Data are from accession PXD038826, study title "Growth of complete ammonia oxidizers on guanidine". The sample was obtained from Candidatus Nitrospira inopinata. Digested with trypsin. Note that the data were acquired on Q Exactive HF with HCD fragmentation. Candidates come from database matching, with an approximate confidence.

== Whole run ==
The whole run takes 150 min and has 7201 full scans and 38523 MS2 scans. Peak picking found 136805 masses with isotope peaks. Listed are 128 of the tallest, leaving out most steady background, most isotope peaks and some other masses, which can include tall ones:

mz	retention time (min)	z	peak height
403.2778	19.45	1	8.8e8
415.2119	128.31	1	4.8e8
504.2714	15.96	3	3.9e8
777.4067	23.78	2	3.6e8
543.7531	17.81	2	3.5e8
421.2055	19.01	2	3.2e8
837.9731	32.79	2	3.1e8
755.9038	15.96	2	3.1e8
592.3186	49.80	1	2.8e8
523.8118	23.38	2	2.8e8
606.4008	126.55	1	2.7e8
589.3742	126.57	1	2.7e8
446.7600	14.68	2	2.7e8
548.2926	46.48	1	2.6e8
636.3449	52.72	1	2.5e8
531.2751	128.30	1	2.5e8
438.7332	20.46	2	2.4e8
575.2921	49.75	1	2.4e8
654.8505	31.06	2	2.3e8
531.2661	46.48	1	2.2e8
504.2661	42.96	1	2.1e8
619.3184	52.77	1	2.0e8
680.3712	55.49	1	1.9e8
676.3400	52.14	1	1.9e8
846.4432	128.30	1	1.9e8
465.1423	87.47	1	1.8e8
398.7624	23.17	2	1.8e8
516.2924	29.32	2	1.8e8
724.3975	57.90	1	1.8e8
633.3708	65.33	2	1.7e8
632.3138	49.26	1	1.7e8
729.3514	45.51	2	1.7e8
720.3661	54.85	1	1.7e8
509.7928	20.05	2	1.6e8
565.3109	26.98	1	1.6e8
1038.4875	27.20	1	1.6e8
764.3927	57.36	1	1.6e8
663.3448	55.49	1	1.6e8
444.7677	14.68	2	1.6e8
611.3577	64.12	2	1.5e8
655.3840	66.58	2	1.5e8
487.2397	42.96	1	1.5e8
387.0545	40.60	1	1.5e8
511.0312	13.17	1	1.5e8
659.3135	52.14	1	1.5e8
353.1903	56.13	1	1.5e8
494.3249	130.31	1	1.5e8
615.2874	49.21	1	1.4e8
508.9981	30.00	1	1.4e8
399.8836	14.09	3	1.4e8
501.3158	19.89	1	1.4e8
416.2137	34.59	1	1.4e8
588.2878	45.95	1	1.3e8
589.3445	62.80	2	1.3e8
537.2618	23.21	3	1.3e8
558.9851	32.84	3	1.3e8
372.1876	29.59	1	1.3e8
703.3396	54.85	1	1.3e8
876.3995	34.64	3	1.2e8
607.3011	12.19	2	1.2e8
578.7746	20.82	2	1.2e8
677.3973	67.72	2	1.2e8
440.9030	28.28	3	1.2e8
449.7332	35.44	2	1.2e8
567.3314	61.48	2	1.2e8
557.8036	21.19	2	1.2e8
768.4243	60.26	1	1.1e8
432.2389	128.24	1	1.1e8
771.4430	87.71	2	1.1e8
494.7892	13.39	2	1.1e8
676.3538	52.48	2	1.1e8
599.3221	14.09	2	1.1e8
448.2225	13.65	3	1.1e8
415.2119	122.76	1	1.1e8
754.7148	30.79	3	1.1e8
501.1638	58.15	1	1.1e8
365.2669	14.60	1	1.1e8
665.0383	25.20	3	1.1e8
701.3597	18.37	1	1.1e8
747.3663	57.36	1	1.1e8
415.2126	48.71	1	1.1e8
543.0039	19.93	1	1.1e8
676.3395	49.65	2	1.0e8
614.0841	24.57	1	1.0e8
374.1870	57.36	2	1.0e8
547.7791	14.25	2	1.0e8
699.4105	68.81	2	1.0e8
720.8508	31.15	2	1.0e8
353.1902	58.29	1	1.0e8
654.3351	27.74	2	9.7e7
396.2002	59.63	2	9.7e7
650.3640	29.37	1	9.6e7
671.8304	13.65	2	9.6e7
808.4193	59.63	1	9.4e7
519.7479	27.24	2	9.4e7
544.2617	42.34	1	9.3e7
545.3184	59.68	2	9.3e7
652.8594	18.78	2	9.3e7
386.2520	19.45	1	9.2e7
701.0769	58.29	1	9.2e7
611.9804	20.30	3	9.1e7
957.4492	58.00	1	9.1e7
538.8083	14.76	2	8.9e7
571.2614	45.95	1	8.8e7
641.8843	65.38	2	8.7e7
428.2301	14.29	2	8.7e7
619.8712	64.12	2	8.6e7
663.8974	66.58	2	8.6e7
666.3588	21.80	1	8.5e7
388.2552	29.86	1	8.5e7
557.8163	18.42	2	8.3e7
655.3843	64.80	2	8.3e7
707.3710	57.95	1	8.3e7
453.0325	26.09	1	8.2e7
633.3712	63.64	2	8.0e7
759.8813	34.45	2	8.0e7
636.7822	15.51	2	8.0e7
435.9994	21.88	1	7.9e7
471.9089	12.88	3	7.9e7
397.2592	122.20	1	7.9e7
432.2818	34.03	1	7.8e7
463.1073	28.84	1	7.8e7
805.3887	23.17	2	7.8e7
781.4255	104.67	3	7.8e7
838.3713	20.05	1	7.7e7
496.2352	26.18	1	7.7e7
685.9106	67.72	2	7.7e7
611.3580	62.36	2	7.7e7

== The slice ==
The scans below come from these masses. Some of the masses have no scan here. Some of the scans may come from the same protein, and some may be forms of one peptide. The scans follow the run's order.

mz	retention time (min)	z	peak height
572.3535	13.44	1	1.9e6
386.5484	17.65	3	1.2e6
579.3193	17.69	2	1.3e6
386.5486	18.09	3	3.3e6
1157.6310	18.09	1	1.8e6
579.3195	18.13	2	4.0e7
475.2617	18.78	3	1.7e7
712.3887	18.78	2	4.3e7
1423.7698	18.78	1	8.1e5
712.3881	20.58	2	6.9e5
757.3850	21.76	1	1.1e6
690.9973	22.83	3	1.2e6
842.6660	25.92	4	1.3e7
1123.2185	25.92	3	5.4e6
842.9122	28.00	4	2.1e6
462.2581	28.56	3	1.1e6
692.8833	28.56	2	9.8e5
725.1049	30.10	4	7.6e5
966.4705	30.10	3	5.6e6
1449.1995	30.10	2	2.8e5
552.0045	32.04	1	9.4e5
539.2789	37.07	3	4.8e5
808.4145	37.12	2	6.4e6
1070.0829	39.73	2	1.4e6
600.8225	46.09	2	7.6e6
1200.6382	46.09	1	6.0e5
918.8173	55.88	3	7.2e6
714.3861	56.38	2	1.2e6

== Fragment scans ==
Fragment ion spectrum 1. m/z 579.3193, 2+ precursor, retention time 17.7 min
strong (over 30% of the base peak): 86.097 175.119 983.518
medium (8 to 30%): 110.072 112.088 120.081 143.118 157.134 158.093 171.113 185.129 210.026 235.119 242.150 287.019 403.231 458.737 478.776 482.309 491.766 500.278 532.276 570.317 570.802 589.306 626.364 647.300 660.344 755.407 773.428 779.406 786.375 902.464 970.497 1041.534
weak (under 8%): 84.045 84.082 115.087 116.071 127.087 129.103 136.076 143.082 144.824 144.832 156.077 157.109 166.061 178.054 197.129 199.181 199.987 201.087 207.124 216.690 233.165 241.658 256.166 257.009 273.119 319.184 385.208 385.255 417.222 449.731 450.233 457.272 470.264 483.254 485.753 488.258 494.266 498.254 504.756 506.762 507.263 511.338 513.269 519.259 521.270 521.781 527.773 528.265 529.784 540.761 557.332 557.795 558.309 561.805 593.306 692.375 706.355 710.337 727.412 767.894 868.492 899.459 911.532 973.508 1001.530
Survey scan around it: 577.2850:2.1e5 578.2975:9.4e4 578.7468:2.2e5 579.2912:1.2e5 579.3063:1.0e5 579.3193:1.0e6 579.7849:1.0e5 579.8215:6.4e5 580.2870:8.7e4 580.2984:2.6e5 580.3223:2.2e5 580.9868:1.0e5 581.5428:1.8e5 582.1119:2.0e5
Candidate: LAAELATANQR (prob. 98%)
From: Putative Outer membrane protein, OmpA/MotB family (NITINOP_3176, A0A0S4L0I5, Candidatus Nitrospira)
Assigned peaks: imm E-H2O (84.045) | imm L/I (86.097) | imm R-NH3 (112.088) | y1-H2O (157.109) | a2 (157.134) | y1-NH3 (158.093) | y1 (175.119) | b2 (185.129) | b3 (256.166) | b4 (385.208) | y3 (417.222) | y4 (488.258) | prec-H2O++ (570.317) | prec-NH3++ (570.802) | y5 (589.306) | y6 (660.344) | y7 (773.428) | y8 (902.464) | y9 (973.508) | b10 (983.518)
Likely also present: VAAIRDELDR/2 at m/z 579.32, with b2 (171.113) | b3 (242.150) | y3 (403.231) | b5 (511.338) | y4 (532.276) | b6 (626.364) | y5 (647.300) | b7 (755.407) | b8 (868.492)

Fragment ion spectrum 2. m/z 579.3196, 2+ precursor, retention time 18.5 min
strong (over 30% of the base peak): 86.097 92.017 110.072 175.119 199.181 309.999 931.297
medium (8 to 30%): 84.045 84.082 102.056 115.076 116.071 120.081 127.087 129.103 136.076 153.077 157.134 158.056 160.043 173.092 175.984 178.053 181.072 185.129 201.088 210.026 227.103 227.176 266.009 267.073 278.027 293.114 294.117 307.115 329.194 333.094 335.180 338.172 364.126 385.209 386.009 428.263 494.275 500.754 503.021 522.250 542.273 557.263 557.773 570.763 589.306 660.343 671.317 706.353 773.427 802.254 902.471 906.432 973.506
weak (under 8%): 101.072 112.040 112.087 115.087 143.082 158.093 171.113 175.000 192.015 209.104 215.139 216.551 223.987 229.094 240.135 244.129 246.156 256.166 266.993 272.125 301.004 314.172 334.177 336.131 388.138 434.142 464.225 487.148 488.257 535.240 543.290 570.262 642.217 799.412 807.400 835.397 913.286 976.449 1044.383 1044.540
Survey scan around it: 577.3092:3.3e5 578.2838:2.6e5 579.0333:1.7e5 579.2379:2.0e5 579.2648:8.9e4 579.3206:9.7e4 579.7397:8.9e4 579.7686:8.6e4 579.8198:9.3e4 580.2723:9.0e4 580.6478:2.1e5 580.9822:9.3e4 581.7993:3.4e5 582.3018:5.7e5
The same precursor as scan 1. Recurring here: that scan's b4, y1, y4, y5, y6, y7, y8 and y9.
Candidate: LAAELATANQR (prob. 99%)
From: Putative Outer membrane protein, OmpA/MotB family (NITINOP_3176, A0A0S4L0I5, Candidatus Nitrospira)
Assigned peaks: imm E-H2O (84.045) | imm L/I (86.097) | imm Q (101.072) | imm E (102.056) | imm R-NH3 (112.087) | a2 (157.134) | y1-NH3 (158.093) | y1 (175.119) | b2 (185.129) | internal-ATA (244.129) | b3 (256.166) | internal-AAE (272.125) | internal-AEL (314.172) | b4 (385.209) | y4 (488.257) | y5 (589.306) | y6 (660.343) | y7 (773.427) | y8 (902.471) | y9 (973.506) | y10 (1044.540)

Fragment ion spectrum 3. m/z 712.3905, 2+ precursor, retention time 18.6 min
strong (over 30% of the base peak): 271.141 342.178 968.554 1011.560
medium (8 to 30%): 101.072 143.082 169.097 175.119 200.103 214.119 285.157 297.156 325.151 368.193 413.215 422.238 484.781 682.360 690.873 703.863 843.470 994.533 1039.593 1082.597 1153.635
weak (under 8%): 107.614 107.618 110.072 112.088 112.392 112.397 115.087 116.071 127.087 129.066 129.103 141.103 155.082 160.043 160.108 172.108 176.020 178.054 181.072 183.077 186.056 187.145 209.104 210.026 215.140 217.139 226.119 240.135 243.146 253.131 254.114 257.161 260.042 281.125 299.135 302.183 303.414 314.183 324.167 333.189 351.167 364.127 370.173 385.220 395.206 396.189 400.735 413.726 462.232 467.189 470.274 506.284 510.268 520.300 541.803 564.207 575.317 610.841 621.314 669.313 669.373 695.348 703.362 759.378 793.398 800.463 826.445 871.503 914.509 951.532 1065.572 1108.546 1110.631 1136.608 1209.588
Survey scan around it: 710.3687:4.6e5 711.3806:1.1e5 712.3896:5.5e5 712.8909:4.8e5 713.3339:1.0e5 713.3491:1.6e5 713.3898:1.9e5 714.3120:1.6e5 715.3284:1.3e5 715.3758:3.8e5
Candidate: AAQAAPAPK(carb)LESAR (prob. 90%)
From: Putative Outer membrane protein, OmpA/MotB family (NITINOP_3176, A0A0S4L0I5, Candidatus Nitrospira)
Assigned peaks: imm Q (101.072) | imm R-NH3 (112.088) | a2 (115.087) | internal-AP-CO (141.103) | b2 (143.082) | internal-AP (169.097) | internal-AQ-CO (172.108) | y1 (175.119) | internal-AQ (200.103) | internal-AAP (240.135) | a3 (243.146) | b3-H2O (253.131) | b3-NH3 (254.114) | b3 (271.141) | a4 (314.183) | b4-H2O (324.167) | b4-NH3 (325.151) | y3 (333.189) | b4 (342.178) | internal-QAAP (368.193) | a5 (385.220) | b5-H2O (395.206) | b5-NH3 (396.189) | b5 (413.215) | y7-NH3++ (413.726) | y7++ (422.238) | y4 (462.232) | y9++ (506.284) | b6 (510.268) | y10++ (541.803) | y5 (575.317) | y7-NH3 (826.445) | y7 (843.470) | y8 (914.509) | y9-NH3 (994.533) | y9 (1011.560) | y10-NH3 (1065.572) | y10 (1082.597) | y11-NH3 (1136.608) | y11 (1153.635)

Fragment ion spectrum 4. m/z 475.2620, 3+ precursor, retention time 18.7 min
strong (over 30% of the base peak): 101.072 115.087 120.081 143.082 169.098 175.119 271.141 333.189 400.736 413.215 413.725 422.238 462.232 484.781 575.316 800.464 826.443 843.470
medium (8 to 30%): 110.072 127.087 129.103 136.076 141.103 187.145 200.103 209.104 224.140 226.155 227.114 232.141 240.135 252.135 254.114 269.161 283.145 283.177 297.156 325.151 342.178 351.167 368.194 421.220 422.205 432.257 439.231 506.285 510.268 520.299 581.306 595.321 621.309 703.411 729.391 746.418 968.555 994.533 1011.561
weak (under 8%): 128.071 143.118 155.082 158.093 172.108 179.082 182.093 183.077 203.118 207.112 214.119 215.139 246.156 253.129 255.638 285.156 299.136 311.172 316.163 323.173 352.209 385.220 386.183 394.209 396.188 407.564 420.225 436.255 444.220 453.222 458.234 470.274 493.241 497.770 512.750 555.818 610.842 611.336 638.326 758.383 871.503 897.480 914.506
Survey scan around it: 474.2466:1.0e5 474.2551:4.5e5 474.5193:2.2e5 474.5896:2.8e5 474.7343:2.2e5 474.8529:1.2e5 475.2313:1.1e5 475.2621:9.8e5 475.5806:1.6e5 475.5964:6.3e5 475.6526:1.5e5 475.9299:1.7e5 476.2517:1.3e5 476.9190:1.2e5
Same neutral mass as scan 3, at another charge and at about the same time. The peaks in common include scan 3's y3, y4, y5, y7, y7++, y8, y9 and y9++.
Candidate: AAQAAPAPK(carb)LESAR (prob. 90%)
From: Putative Outer membrane protein, OmpA/MotB family (NITINOP_3176, A0A0S4L0I5, Candidatus Nitrospira)
Assigned peaks: imm Q (101.072) | a2 (115.087) | internal-AP-CO (141.103) | b2 (143.082) | y1-NH3 (158.093) | internal-AP (169.098) | internal-AQ-CO (172.108) | y1 (175.119) | internal-AQ (200.103) | internal-AAP (240.135) | y2 (246.156) | b3-H2O (253.129) | b3-NH3 (254.114) | internal-PK(carb) (269.161) | b3 (271.141) | internal-AAPA (311.172) | y3-NH3 (316.163) | b4-NH3 (325.151) | y3 (333.189) | b4 (342.178) | internal-QAAP (368.194) | a5 (385.220) | b5-NH3 (396.188) | b5 (413.215) | y7-NH3++ (413.725) | y7++ (422.238) | y4-H2O (444.220) | y4 (462.232) | b6-NH3 (493.241) | y9-NH3++ (497.770) | y9++ (506.285) | b6 (510.268) | y5 (575.316) | b7 (581.306) | y6-NH3 (729.391) | y6 (746.418) | y7-NH3 (826.443) | y7 (843.470) | y8-NH3 (897.480) | y8 (914.506) | y9-NH3 (994.533) | y9 (1011.561)

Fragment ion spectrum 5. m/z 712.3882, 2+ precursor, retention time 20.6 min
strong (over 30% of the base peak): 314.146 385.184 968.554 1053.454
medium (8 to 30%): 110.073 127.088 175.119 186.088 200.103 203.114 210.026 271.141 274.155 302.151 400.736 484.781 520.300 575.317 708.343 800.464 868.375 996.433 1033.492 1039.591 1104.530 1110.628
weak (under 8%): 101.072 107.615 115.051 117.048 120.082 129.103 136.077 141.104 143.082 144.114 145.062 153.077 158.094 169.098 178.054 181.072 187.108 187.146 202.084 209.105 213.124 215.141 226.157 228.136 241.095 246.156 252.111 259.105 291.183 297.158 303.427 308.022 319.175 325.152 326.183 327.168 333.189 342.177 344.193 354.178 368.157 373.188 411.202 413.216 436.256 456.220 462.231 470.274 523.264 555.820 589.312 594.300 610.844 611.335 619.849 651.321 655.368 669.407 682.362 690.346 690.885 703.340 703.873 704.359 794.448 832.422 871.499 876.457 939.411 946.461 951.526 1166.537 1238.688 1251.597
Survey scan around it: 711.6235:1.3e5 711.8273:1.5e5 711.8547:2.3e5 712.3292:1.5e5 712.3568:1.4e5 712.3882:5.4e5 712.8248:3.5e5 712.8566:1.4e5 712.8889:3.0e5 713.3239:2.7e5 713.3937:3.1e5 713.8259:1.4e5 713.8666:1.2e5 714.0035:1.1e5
Same neutral mass as scan 4, at another charge, but 2 min later. A modification may sit on another residue here, which would move the fragments between the two sites. The peaks in common include scan 4's y1, y2, y3, y4 and y5.
Candidate: (carb)-AAQAAPAPKLESAR (prob. 90%)
From: Putative Outer membrane protein, OmpA/MotB family (NITINOP_3176, A0A0S4L0I5, Candidatus Nitrospira)
Assigned peaks: imm Q (101.072) | b1 (115.051) | internal-AP-CO (141.104) | internal-AA (143.082) | a2 (158.094) | internal-AP (169.098) | y1 (175.119) | b2 (186.088) | internal-AQ (200.103) | internal-PK (226.157) | y2 (246.156) | internal-AQA (271.141) | b3 (314.146) | y3 (333.189) | internal-AQAA (342.177) | b4-NH3 (368.157) | b4 (385.184) | y7++ (400.736) | y8++ (436.256) | b5 (456.220) | y4 (462.231) | y9++ (484.781) | y10++ (520.300) | y11++ (555.820) | y5 (575.317) | y12-H2O++ (610.844) | y12-NH3++ (611.335) | y12++ (619.849) | y13++ (655.368) | prec-NH3++ (703.873) | y7 (800.464) | y8 (871.499) | y9-NH3 (951.526) | y9 (968.554) | y10 (1039.591) | y11 (1110.628) | y12 (1238.688)

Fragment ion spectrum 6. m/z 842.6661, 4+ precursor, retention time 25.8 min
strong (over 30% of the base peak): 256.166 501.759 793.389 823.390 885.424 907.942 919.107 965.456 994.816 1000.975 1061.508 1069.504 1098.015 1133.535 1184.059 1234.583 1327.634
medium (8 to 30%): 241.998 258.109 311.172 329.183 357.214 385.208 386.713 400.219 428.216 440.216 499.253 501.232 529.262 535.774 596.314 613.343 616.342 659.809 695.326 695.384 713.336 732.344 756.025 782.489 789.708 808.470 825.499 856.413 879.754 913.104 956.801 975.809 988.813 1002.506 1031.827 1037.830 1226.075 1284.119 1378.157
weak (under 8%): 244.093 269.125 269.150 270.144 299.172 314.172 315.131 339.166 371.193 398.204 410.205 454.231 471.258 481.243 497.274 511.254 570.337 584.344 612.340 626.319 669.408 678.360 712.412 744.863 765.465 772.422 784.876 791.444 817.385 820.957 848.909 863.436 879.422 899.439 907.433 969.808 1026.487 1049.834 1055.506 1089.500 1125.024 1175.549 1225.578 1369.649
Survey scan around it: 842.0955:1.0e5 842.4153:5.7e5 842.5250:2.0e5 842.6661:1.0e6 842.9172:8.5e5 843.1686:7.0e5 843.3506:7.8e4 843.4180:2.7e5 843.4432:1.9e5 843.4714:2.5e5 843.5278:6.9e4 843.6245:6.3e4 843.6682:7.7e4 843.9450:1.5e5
Candidate: ALAEGGLTSVTTAGHADTQPVASNDTEAGRAQNR via the M+1 peak (prob. 99%)
From: Putative Outer membrane protein, OmpA/MotB family (NITINOP_3176, A0A0S4L0I5, Candidatus Nitrospira)
Assigned peaks: internal-EGG (244.093) | b3 (256.166) | internal-AEG (258.109) | y5-NH3++ (314.172) | internal-AEGG (315.131) | internal-GGLT (329.183) | a4 (357.214) | internal-LAEG (371.193) | b4 (385.208) | y7++ (386.713) | a6 (471.258) | b6-H2O (481.243) | b6 (499.253) | y9++ (501.759) | y15+++ (529.262) | a7 (584.344) | b7 (612.340) | b7 isotope (613.343) | y12++ (659.809) | y13++ (695.326) | y20+++ (713.336) | y21+++ (732.344) | y14++ (744.863) | y22+++ (756.025) | y7 (772.422) | y15-NH3++ (784.876) | y23+++ (789.708) | y15++ (793.389) | y24+++ (823.390) | y16-NH3++ (848.909) | y25+++ (856.413) | y26+++ (885.424) | y17++ (907.942) | y27+++ (919.107) | y28+++ (956.801) | y18++ (965.456) | y29+++ (975.809) | y30+++ (994.816) | y19++ (1000.975) | y9 (1002.506) | y31+++ (1037.830) | y32+++ (1061.508) | y20++ (1069.504) | y21-NH3++ (1089.500) | y21++ (1098.015) | y22-NH3++ (1125.024) | y22++ (1133.535) | y23-NH3++ (1175.549) | y23++ (1184.059) | y24-H2O++ (1225.578) | y24-NH3++ (1226.075) | y24++ (1234.583) | y25++ (1284.119) | y26++ (1327.634) | y27-NH3++ (1369.649) | y27++ (1378.157)

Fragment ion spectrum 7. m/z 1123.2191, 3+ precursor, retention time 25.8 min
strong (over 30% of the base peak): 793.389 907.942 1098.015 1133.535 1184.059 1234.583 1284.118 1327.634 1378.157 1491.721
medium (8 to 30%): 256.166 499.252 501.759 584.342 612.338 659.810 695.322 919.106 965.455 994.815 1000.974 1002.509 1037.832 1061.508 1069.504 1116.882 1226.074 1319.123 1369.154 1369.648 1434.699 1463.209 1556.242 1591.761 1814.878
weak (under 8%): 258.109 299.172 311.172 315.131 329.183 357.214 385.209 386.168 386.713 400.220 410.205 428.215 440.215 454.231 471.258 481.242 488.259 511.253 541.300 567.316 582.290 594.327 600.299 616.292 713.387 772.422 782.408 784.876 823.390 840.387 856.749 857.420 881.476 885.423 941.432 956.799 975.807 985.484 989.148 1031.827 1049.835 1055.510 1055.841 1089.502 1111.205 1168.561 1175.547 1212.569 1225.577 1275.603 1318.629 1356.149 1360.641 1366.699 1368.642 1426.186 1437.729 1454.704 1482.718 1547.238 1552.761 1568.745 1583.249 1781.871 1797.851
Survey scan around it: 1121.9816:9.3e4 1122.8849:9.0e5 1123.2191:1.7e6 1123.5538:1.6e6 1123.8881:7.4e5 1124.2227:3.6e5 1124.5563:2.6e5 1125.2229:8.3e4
Candidate: ALAEGGLTSVTTAGHADTQPVASNDTEAGRAQNR via the M+1 peak (prob. 99%)
From: Putative Outer membrane protein, OmpA/MotB family (NITINOP_3176, A0A0S4L0I5, Candidatus Nitrospira)
Assigned peaks: b3 (256.166) | internal-AEG (258.109) | internal-AEGG (315.131) | internal-GGLT (329.183) | a4 (357.214) | b4 (385.209) | y7++ (386.713) | a6 (471.258) | b6-H2O (481.242) | y4 (488.259) | b6 (499.252) | y9++ (501.759) | a7 (584.342) | b7-H2O (594.327) | b7 (612.338) | y11++ (616.292) | y12++ (659.810) | y13++ (695.322) | b8 (713.387) | y7 (772.422) | b9-H2O (782.408) | y15-NH3++ (784.876) | y15++ (793.389) | y16++ (857.420) | b10-H2O (881.476) | y17++ (907.942) | y18++ (965.455) | y9-NH3 (985.484) | y19++ (1000.974) | y9 (1002.509) | y31+++ (1037.832) | y32+++ (1061.508) | y20++ (1069.504) | y21-NH3++ (1089.502) | y21++ (1098.015) | prec-H2O+++ (1116.882) | y22++ (1133.535) | y23-NH3++ (1175.547) | y23++ (1184.059) | y24-H2O++ (1225.577) | y24-NH3++ (1226.074) | y24++ (1234.583) | y25-NH3++ (1275.603) | y25++ (1284.118) | y26-NH3++ (1319.123) | y26++ (1327.634) | b15 (1366.699) | y27-H2O++ (1369.154) | y27-NH3++ (1369.648) | y27++ (1378.157) | y28-NH3++ (1426.186) | y28++ (1434.699) | b16 (1437.729) | y29-NH3++ (1454.704) | y29++ (1463.209) | y30-H2O++ (1482.718) | y30++ (1491.721) | y31-H2O++ (1547.238) | b17 (1552.761) | y31++ (1556.242) | y15-NH3 (1568.745) | y32-NH3++ (1583.249) | y32++ (1591.761) | b19 (1781.871) | y17-NH3 (1797.851) | y17 (1814.878)

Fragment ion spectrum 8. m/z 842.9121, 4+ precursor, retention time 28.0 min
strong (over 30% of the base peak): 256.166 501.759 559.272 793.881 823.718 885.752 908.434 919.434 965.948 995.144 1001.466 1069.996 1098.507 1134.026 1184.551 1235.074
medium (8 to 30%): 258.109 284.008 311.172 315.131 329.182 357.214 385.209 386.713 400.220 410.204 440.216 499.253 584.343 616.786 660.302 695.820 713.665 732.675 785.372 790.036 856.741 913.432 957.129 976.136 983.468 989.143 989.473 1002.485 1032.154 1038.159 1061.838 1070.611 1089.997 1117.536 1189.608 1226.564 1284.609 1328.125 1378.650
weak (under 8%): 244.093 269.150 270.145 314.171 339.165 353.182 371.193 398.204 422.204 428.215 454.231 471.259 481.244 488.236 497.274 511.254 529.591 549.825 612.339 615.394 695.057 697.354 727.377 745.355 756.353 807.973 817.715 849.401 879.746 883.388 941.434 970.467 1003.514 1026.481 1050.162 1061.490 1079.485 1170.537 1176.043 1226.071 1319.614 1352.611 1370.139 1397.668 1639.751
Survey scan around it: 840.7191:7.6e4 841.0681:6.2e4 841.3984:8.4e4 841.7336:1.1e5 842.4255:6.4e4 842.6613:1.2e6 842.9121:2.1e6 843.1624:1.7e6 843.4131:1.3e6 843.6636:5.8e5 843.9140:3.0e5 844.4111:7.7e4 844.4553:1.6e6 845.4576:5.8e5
Candidate: ALAEGGLTSVTTAGHADTQPVASN(deam)DTEAGRAQNR via the M+1 peak (prob. 90%)
From: Putative Outer membrane protein, OmpA/MotB family (NITINOP_3176, A0A0S4L0I5, Candidatus Nitrospira)
Assigned peaks: internal-EGG (244.093) | b3 (256.166) | internal-AEG (258.109) | y5-NH3++ (314.171) | internal-AEGG (315.131) | internal-GGLT (329.182) | a4 (357.214) | internal-LAEG (371.193) | b4 (385.209) | y7++ (386.713) | a6 (471.259) | b6-H2O (481.244) | b6 (499.253) | y9++ (501.759) | y15+++ (529.591) | y10++ (559.272) | a7 (584.343) | b7 (612.339) | y11++ (616.786) | y12++ (660.302) | y13++ (695.820) | y20+++ (713.665) | y21+++ (732.675) | y14++ (745.355) | y22+++ (756.353) | y15-NH3++ (785.372) | y23+++ (790.036) | y15++ (793.881) | y24+++ (823.718) | y16-NH3++ (849.401) | y25+++ (856.741) | y26+++ (885.752) | y17++ (908.434) | y27+++ (919.434) | y28+++ (957.129) | y18++ (965.948) | y29+++ (976.136) | y30+++ (995.144) | y19++ (1001.466) | y31+++ (1038.159) | y20-NH3++ (1061.490) | y32+++ (1061.838) | y20++ (1069.996) | y21-NH3++ (1089.997) | y21++ (1098.507) | y10 (1117.536) | y22++ (1134.026) | y23-NH3++ (1176.043) | y23++ (1184.551) | y24-H2O++ (1226.071) | y24-NH3++ (1226.564) | y24++ (1235.074) | y25++ (1284.609) | y26++ (1328.125) | y27-NH3++ (1370.139) | y27++ (1378.650)

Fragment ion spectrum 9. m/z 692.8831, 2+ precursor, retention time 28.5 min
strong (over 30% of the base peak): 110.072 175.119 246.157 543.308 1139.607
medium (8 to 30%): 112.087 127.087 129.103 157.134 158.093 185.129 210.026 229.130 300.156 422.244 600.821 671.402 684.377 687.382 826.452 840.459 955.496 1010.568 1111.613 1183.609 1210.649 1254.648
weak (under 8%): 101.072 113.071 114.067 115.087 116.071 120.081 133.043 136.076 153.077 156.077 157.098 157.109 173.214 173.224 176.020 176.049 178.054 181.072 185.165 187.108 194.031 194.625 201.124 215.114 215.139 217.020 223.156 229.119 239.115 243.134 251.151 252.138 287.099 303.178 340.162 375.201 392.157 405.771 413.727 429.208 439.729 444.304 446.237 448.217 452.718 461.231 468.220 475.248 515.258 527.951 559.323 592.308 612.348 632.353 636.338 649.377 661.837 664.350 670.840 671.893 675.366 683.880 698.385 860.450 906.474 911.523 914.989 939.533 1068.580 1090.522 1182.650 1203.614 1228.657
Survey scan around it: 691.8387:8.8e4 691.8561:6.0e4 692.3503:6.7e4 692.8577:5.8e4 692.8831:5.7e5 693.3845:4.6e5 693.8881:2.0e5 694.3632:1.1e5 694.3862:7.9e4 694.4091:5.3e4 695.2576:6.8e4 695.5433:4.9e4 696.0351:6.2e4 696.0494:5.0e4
Candidate: IADLERQLAEAR (prob. 99%)
From: Putative Outer membrane protein, OmpA/MotB family (NITINOP_3176, A0A0S4L0I5, Candidatus Nitrospira)
Assigned peaks: imm Q (101.072) | imm R-NH3 (112.087) | y1-H2O (157.109) | a2 (157.134) | y1-NH3 (158.093) | y1 (175.119) | b2 (185.129) | internal-DL-CO (201.124) | internal-LE-CO (215.139) | internal-DL (229.119) | y2-NH3 (229.130) | internal-LE (243.134) | y2 (246.157) | b3 (300.156) | y3 (375.201) | b7++ (413.727) | y7++ (422.244) | y4-NH3 (429.208) | y4 (446.237) | y9++ (543.308) | y5 (559.323) | y10-NH3++ (592.308) | y10++ (600.821) | y11++ (636.338) | prec-H2O++ (683.880) | y6 (687.382) | b6 (698.385) | b8 (939.533) | y8-NH3 (955.496) | b9 (1010.568) | y9-NH3 (1068.580) | a10 (1111.613) | b10 (1139.607) | a11 (1182.650) | y10-NH3 (1183.609) | b11 (1210.649) | y11-NH3 (1254.648)

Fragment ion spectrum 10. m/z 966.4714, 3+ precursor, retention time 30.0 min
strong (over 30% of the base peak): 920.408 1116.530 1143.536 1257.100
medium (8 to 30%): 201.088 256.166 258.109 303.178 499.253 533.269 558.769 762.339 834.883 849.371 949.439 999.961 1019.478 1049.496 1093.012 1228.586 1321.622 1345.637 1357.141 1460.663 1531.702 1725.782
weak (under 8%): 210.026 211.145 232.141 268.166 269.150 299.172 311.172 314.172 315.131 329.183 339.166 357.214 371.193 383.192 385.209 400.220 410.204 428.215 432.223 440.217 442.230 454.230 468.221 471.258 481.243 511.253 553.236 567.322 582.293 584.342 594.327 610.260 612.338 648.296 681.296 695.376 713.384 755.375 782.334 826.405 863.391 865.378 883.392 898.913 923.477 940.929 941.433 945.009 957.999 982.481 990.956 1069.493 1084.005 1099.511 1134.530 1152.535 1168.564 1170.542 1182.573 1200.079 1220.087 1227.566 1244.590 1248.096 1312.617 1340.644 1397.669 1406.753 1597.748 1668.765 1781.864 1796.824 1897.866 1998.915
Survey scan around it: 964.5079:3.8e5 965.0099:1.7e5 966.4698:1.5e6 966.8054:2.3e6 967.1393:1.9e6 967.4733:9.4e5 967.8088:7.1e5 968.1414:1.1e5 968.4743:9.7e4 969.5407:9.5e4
Candidate: ALAEGGLTSVTTAGHADTQPVASNDTEAGR (prob. 99%)
From: Putative Outer membrane protein, OmpA/MotB family (NITINOP_3176, A0A0S4L0I5, Candidatus Nitrospira)
Assigned peaks: internal-AE (201.088) | y2 (232.141) | b3 (256.166) | internal-AEG (258.109) | internal-PVA (268.166) | y3 (303.178) | internal-LAE (314.172) | internal-AEGG (315.131) | internal-GGLT (329.183) | a4 (357.214) | internal-LAEG (371.193) | b4 (385.209) | y4 (432.223) | b5 (442.230) | a6 (471.258) | b6-H2O (481.243) | b6 (499.253) | y5 (533.269) | y11++ (558.769) | a7 (584.342) | b7-H2O (594.327) | b7 (612.338) | y6 (648.296) | b8-H2O (695.376) | b8 (713.384) | y7 (762.339) | y16++ (834.883) | y8 (849.371) | y17++ (863.391) | y18++ (898.913) | y9 (920.408) | y19-NH3++ (940.929) | y19-NH3++ isotope (941.433) | y19++ (949.439) | y20-H2O++ (990.956) | y20++ (999.961) | y10 (1019.478) | y21++ (1049.496) | y22-H2O++ (1084.005) | y22++ (1093.012) | y11-NH3 (1099.511) | y11 (1116.530) | y23-H2O++ (1134.530) | y23++ (1143.536) | y24++ (1200.079) | y25-NH3++ (1220.087) | y12-NH3 (1227.566) | y25++ (1228.586) | y12 (1244.590) | y26-H2O++ (1248.096) | y26++ (1257.100) | y27-H2O++ (1312.617) | y27++ (1321.622) | y13 (1345.637) | y28++ (1357.141) | y14 (1460.663) | y15 (1531.702) | y16 (1668.765) | y17 (1725.782) | b19 (1781.864) | y18 (1796.824) | y19 (1897.866) | y20 (1998.915)

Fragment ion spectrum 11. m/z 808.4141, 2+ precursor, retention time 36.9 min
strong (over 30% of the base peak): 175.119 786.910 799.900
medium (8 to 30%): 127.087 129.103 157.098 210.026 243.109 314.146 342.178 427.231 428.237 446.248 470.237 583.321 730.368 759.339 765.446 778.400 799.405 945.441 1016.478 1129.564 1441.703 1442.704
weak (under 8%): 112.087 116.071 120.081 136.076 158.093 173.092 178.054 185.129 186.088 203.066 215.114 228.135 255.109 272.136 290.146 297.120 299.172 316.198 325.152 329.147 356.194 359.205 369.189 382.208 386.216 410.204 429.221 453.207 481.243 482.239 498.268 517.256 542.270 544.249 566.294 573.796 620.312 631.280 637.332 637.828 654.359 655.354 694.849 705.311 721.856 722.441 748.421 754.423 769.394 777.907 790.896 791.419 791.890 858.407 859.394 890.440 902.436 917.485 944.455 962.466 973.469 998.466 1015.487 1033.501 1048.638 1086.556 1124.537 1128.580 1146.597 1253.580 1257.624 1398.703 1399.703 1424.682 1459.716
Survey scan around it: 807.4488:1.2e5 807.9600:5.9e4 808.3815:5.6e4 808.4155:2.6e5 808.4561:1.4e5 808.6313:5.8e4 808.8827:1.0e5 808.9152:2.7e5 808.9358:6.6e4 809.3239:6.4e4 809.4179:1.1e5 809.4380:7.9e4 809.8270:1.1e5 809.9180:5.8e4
Candidate: (carb)-LANQLASVQSDRDR (prob. 85%)
From: Putative Outer membrane protein, OmpA/MotB family (NITINOP_3176, A0A0S4L0I5, Candidatus Nitrospira)
Assigned peaks: imm R-NH3 (112.087) | a1 (129.103) | b1 (157.098) | y1-NH3 (158.093) | y1 (175.119) | internal-LA (185.129) | internal-AN (186.088) | internal-SD (203.066) | internal-NQ-CO (215.114) | b2 (228.135) | internal-NQ (243.109) | y2-H2O (272.136) | y2 (290.146) | internal-ANQ (314.146) | b3-NH3 (325.152) | b3 (342.178) | internal-NQL (356.194) | internal-ANQL (427.231) | y3-H2O (428.237) | y3-NH3 (429.221) | y3 (446.248) | b4-NH3 (453.207) | b4 (470.237) | y9++ (517.256) | y4-NH3 (544.249) | b5-NH3 (566.294) | y10++ (573.796) | b5 (583.321) | y5-NH3 (631.280) | b6-NH3 (637.332) | y11++ (637.828) | b6 (654.359) | y12++ (694.849) | y13-NH3++ (721.856) | y13++ (730.368) | y6-NH3 (759.339) | prec-H2O++ (799.405) | prec-NH3++ (799.900) | y7-NH3 (858.407) | y8-H2O (944.455) | y8-NH3 (945.441) | y8 (962.466) | y9-H2O (1015.487) | y9-NH3 (1016.478) | y9 (1033.501) | y10-H2O (1128.580) | y10-NH3 (1129.564) | y10 (1146.597) | y11-NH3 (1257.624) | b13-NH3 (1424.682) | b13 (1441.703) | y13-NH3 (1442.704) | y13 (1459.716)

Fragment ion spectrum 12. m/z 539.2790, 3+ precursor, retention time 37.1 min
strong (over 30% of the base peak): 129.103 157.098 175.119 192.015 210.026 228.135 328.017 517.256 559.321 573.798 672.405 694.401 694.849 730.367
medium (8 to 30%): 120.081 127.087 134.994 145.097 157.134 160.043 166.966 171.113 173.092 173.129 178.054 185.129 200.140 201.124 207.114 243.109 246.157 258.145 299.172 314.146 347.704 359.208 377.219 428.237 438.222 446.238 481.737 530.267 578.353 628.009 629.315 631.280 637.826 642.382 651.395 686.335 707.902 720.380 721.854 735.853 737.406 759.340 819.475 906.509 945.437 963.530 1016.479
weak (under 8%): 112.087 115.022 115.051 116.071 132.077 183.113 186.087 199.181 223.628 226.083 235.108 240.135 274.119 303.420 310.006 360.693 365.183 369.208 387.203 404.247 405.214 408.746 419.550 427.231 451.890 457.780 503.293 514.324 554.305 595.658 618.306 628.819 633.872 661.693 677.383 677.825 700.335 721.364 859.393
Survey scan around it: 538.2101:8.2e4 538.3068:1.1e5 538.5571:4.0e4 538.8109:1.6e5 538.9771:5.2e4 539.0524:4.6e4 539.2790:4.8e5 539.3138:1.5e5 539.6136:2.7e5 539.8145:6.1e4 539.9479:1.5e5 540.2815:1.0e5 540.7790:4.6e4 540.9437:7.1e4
The same neutral mass as scan 11, at another charge and at about the same time. Shared peaks include scan 11's b1, b2, y1, y9++, y10++, y11++, y12++ and y13++.
Candidate: (carb)-LANQLASVQSDRDR (prob. 85%)
From: Putative Outer membrane protein, OmpA/MotB family (NITINOP_3176, A0A0S4L0I5, Candidatus Nitrospira)
Assigned peaks: imm R-NH3 (112.087) | a1 (129.103) | b1 (157.098) | internal-LA-CO (157.134) | y1 (175.119) | internal-LA (185.129) | internal-AN (186.087) | a2 (200.140) | y3++ (223.628) | b2 (228.135) | internal-ASV-H2O (240.135) | internal-NQ (243.109) | internal-ASV (258.145) | internal-ANQ (314.146) | internal-ANQL (427.231) | y3-H2O (428.237) | y7++ (438.222) | y8++ (481.737) | y9++ (517.256) | y10++ (573.798) | y11-H2O++ (628.819) | y11-NH3++ (629.315) | y5-NH3 (631.280) | y11++ (637.826) | y12-NH3++ (686.335) | y12++ (694.849) | b13++ (721.364) | y13-NH3++ (721.854) | y13++ (730.367) | y6-NH3 (759.340) | y8-NH3 (945.437) | y9-NH3 (1016.479)

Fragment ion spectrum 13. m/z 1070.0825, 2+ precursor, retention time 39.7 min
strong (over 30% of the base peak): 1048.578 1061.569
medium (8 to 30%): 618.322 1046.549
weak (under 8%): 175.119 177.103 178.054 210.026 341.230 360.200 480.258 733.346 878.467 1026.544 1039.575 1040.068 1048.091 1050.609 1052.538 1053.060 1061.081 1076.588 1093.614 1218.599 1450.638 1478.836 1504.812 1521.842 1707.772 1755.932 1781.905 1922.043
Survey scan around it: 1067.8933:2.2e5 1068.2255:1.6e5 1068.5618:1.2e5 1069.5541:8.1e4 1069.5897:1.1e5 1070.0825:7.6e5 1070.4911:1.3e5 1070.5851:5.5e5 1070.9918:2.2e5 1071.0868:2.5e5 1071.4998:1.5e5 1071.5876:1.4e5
Candidate: (carb)-ALRPQIAKGDISIDLNSER (prob. 20%); ALRPQIAK(carb)GDISIDLNSER (prob. 15%)
From: Putative Outer membrane protein, OmpA/MotB family (NITINOP_3176, A0A0S4L0I5, Candidatus Nitrospira), if the peptide is right
Assigned peaks (top candidate): y1 (175.119) | y5 (618.322) | y6 (733.346) | y16++ (878.467) | y9 (1046.549) | prec-H2O++ (1061.081) | prec-NH3++ (1061.569) | b10-NH3 (1076.588) | b10 (1093.614) | y11 (1218.599) | b14-NH3 (1504.812) | b14 (1521.842) | y16 (1755.932)

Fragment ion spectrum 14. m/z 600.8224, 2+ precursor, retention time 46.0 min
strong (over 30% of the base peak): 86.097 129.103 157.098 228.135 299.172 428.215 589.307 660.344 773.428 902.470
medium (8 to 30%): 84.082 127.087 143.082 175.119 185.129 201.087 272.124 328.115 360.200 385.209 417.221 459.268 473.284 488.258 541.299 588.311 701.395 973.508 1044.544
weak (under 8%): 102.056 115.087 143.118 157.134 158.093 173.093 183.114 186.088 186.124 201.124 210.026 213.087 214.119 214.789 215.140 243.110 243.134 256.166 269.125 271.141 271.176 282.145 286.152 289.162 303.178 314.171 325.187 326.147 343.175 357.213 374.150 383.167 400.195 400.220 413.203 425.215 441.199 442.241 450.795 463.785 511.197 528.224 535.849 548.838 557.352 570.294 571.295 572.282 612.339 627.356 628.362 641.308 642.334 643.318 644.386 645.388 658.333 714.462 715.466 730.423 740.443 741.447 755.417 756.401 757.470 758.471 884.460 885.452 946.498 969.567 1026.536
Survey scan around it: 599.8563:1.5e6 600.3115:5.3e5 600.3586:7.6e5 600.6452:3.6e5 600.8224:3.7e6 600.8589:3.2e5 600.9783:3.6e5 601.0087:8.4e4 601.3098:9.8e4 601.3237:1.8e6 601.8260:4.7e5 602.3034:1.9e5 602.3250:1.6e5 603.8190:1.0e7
Compared with scan 2, this peptide measures about 43.01 Da heavier. The peaks in common include scan 2's y1, y4, y5, y6, y7, y8, y9 and y10. Shifted by that mass: scan 2's b2 to 228.135, b3 to 299.172, b4 to 428.215.
Candidate: (carb)-LAAELATANQR (prob. 90%)
From: Putative Outer membrane protein, OmpA/MotB family (NITINOP_3176, A0A0S4L0I5, Candidatus Nitrospira)
Assigned peaks: imm L/I (86.097) | imm E (102.056) | internal-AA-CO (115.087) | a1 (129.103) | internal-AA (143.082) | b1 (157.098) | internal-LA-CO (157.134) | y1-NH3 (158.093) | internal-AT (173.093) | y1 (175.119) | internal-LA (185.129) | internal-AN (186.088) | internal-AE (201.087) | internal-EL-CO (215.140) | b2 (228.135) | internal-NQ (243.110) | internal-EL (243.134) | a3 (271.176) | internal-AAE (272.124) | y2-NH3 (286.152) | b3 (299.172) | y2 (303.178) | internal-AEL (314.171) | internal-LATA (357.213) | internal-AAEL (385.209) | y3-NH3 (400.195) | a4 (400.220) | y3 (417.221) | b4 (428.215) | y4 (488.258) | b5 (541.299) | y5-H2O (571.295) | y5-NH3 (572.282) | y5 (589.307) | b6 (612.339) | y6-H2O (642.334) | y6-NH3 (643.318) | y6 (660.344) | y7-H2O (755.417) | y7-NH3 (756.401) | y7 (773.428) | y8-H2O (884.460) | y8-NH3 (885.452) | y8 (902.470) | y9 (973.508) | y10 (1044.544)

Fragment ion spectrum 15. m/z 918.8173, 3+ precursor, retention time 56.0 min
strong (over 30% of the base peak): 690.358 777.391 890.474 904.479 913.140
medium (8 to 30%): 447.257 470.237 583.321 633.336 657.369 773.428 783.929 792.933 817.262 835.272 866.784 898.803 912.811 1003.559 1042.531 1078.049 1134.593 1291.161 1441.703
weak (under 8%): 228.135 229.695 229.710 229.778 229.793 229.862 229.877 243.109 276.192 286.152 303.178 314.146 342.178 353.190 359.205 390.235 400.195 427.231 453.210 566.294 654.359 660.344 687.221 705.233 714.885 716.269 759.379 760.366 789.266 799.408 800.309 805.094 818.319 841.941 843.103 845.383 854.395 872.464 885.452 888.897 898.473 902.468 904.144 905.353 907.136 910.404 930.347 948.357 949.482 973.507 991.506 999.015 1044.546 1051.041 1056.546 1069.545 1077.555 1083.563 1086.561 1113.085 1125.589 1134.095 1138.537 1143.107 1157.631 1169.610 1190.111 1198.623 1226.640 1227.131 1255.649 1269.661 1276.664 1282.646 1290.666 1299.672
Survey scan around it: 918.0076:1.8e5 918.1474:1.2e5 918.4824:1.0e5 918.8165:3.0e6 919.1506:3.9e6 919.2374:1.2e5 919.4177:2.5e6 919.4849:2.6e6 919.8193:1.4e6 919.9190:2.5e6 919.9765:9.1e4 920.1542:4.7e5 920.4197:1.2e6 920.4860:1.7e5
Compared with scan 12, the neutral mass is about 1138.61 Da heavier. The peaks in common include that scan's b2. Moved by the same mass, divided by the ion's charge: that scan's b13++ to 1290.666 (b24++ here), y3++ to 792.933 (y14++ here), y8++ to 1051.041 (y19++ here), y9++ to 1086.561 (y20++ here), y10++ to 1143.107 (y21++ here).
Candidate: (carb)-LANQLASVQSDRDRLAAELATANQR (prob. 80%)
From: Putative Outer membrane protein, OmpA/MotB family (NITINOP_3176, A0A0S4L0I5, Candidatus Nitrospira), if the peptide is right
Assigned peaks: b2 (228.135) | internal-NQ (243.109) | y2-NH3 (286.152) | y2 (303.178) | internal-ANQ (314.146) | b3 (342.178) | y3-NH3 (400.195) | internal-ANQL (427.231) | b4-NH3 (453.210) | b4 (470.237) | b5-NH3 (566.294) | b5 (583.321) | b6 (654.359) | y12++ (657.369) | y6 (660.344) | y13++ (714.885) | y7 (773.428) | y14-H2O++ (783.929) | y14++ (792.933) | b14++ (799.408) | y22+++ (805.094) | y15-NH3++ (841.941) | y23+++ (843.103) | y24+++ (866.784) | y8-NH3 (885.452) | y8 (902.468) | prec-H2O+++ (912.811) | prec-NH3+++ (913.140) | y17-NH3++ (949.482) | y9 (973.507) | b18++ (991.506) | y18-NH3++ (999.015) | y19-NH3++ (1042.531) | y10 (1044.546) | y19++ (1051.041) | y20-H2O++ (1077.555) | y20-NH3++ (1078.049) | b20++ (1083.563) | y20++ (1086.561) | b21-NH3++ (1125.589) | b21++ (1134.095) | y21-NH3++ (1134.593) | y21++ (1143.107) | y11 (1157.631) | b22++ (1169.610) | y22-NH3++ (1198.623) | b23++ (1226.640) | b23++ isotope (1227.131) | y23-NH3++ (1255.649) | b24++ (1290.666) | y24-NH3++ (1291.161) | y24++ (1299.672) | b13 (1441.703)

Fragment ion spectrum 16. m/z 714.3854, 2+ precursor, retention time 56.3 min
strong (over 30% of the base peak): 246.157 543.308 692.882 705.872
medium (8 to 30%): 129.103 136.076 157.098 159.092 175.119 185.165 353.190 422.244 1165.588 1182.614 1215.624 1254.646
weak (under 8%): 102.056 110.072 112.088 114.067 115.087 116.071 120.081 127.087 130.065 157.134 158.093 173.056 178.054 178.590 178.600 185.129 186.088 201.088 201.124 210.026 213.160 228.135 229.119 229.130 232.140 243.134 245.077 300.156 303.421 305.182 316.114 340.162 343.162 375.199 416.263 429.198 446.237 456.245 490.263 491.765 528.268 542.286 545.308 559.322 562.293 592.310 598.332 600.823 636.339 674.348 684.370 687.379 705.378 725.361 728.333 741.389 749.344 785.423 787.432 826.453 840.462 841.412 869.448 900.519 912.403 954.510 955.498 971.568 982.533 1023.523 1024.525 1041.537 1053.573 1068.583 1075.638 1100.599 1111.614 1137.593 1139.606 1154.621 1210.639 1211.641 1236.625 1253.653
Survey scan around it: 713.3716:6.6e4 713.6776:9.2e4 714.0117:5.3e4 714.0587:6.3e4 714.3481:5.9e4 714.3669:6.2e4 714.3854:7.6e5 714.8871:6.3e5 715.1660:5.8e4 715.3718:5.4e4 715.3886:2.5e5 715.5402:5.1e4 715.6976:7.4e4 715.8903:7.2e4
Compared with scan 9, this peptide measures about 43.00 Da heavier. The peaks in common include scan 9's y3, y4, y5, y6, y7++, y9++, y10++ and y11++. Shifted by that mass: scan 9's b2 to 228.135, b3 to 343.162, b6 to 741.389, b8 to 982.533, b9 to 1053.573.
Candidate: (carb)-IADLERQLAEAR (prob. 90%)
From: Putative Outer membrane protein, OmpA/MotB family (NITINOP_3176, A0A0S4L0I5, Candidatus Nitrospira)
Assigned peaks: imm E (102.056) | imm R-NH3 (112.088) | a1 (129.103) | b1 (157.098) | internal-LA-CO (157.134) | y1-NH3 (158.093) | y1 (175.119) | internal-LA (185.129) | internal-AE (201.088) | internal-DL-CO (201.124) | b2 (228.135) | internal-DL (229.119) | y2-NH3 (229.130) | internal-LE (243.134) | y2 (246.157) | internal-ADL (300.156) | b3 (343.162) | y3 (375.199) | y7++ (422.244) | internal-ADLE (429.198) | y4 (446.237) | b4 (456.245) | y9++ (543.308) | y5 (559.322) | y10-NH3++ (592.310) | y10++ (600.823) | y11++ (636.339) | y6 (687.379) | prec-H2O++ (705.378) | prec-NH3++ (705.872) | b6 (741.389) | y7-NH3 (826.453) | b7 (869.448) | y8-H2O (954.510) | y8-NH3 (955.498) | b8 (982.533) | b9 (1053.573) | y9-NH3 (1068.583) | a10 (1154.621) | b10-NH3 (1165.588) | b10 (1182.614) | b11-NH3 (1236.625) | b11 (1253.653) | y11-NH3 (1254.646)

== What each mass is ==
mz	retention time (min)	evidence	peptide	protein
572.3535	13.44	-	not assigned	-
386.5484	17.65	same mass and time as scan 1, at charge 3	LAAELATANQR	Putative Outer membrane protein, OmpA/MotB family (A0A0S4L0I5)
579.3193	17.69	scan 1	LAAELATANQR	Putative Outer membrane protein, OmpA/MotB family (A0A0S4L0I5)
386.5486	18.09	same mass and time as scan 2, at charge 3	LAAELATANQR	Putative Outer membrane protein, OmpA/MotB family (A0A0S4L0I5)
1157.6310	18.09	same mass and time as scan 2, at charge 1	LAAELATANQR	Putative Outer membrane protein, OmpA/MotB family (A0A0S4L0I5)
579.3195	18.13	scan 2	LAAELATANQR	Putative Outer membrane protein, OmpA/MotB family (A0A0S4L0I5)
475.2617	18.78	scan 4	AAQAAPAPK(carb)LESAR	Putative Outer membrane protein, OmpA/MotB family (A0A0S4L0I5)
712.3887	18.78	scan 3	AAQAAPAPK(carb)LESAR	Putative Outer membrane protein, OmpA/MotB family (A0A0S4L0I5)
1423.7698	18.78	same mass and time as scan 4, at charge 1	AAQAAPAPK(carb)LESAR	Putative Outer membrane protein, OmpA/MotB family (A0A0S4L0I5)
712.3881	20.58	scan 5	(carb)-AAQAAPAPKLESAR	Putative Outer membrane protein, OmpA/MotB family (A0A0S4L0I5)
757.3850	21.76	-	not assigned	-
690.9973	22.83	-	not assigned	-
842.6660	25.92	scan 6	ALAEGGLTSVTTAGHADTQPVASNDTEAGRAQNR via the M+1 peak	Putative Outer membrane protein, OmpA/MotB family (A0A0S4L0I5)
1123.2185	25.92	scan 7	ALAEGGLTSVTTAGHADTQPVASNDTEAGRAQNR via the M+1 peak	Putative Outer membrane protein, OmpA/MotB family (A0A0S4L0I5)
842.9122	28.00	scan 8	ALAEGGLTSVTTAGHADTQPVASN(deam)DTEAGRAQNR via the M+1 peak	Putative Outer membrane protein, OmpA/MotB family (A0A0S4L0I5)
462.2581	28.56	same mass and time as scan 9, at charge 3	IADLERQLAEAR	Putative Outer membrane protein, OmpA/MotB family (A0A0S4L0I5)
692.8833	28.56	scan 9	IADLERQLAEAR	Putative Outer membrane protein, OmpA/MotB family (A0A0S4L0I5)
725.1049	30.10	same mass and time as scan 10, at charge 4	ALAEGGLTSVTTAGHADTQPVASNDTEAGR	Putative Outer membrane protein, OmpA/MotB family (A0A0S4L0I5)
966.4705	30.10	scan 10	ALAEGGLTSVTTAGHADTQPVASNDTEAGR	Putative Outer membrane protein, OmpA/MotB family (A0A0S4L0I5)
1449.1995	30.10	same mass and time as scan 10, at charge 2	ALAEGGLTSVTTAGHADTQPVASNDTEAGR	Putative Outer membrane protein, OmpA/MotB family (A0A0S4L0I5)
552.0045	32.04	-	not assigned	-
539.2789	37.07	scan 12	(carb)-LANQLASVQSDRDR	Putative Outer membrane protein, OmpA/MotB family (A0A0S4L0I5)
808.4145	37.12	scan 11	(carb)-LANQLASVQSDRDR	Putative Outer membrane protein, OmpA/MotB family (A0A0S4L0I5)
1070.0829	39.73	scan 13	(carb)-ALRPQIAKGDISIDLNSER (only a guess)	Putative Outer membrane protein, OmpA/MotB family (A0A0S4L0I5), if the peptide is right
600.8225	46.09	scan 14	(carb)-LAAELATANQR	Putative Outer membrane protein, OmpA/MotB family (A0A0S4L0I5)
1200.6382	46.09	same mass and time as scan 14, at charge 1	(carb)-LAAELATANQR	Putative Outer membrane protein, OmpA/MotB family (A0A0S4L0I5)
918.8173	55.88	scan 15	(carb)-LANQLASVQSDRDRLAAELATANQR (uncertain)	Putative Outer membrane protein, OmpA/MotB family (A0A0S4L0I5), if the peptide is right
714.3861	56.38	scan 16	(carb)-IADLERQLAEAR	Putative Outer membrane protein, OmpA/MotB family (A0A0S4L0I5)

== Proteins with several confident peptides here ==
- Scans 1, 2, 3, 4, 5, 6, 7, 8, 9, 10, 11, 12, 14 and 16: 6 peptides of Putative Outer membrane protein, OmpA/MotB family (NITINOP_3176, A0A0S4L0I5, Candidatus Nitrospira). These scans cover residues 113-163 and 264-297 of its 304 residues. Scans 13 and 15 may belong here too.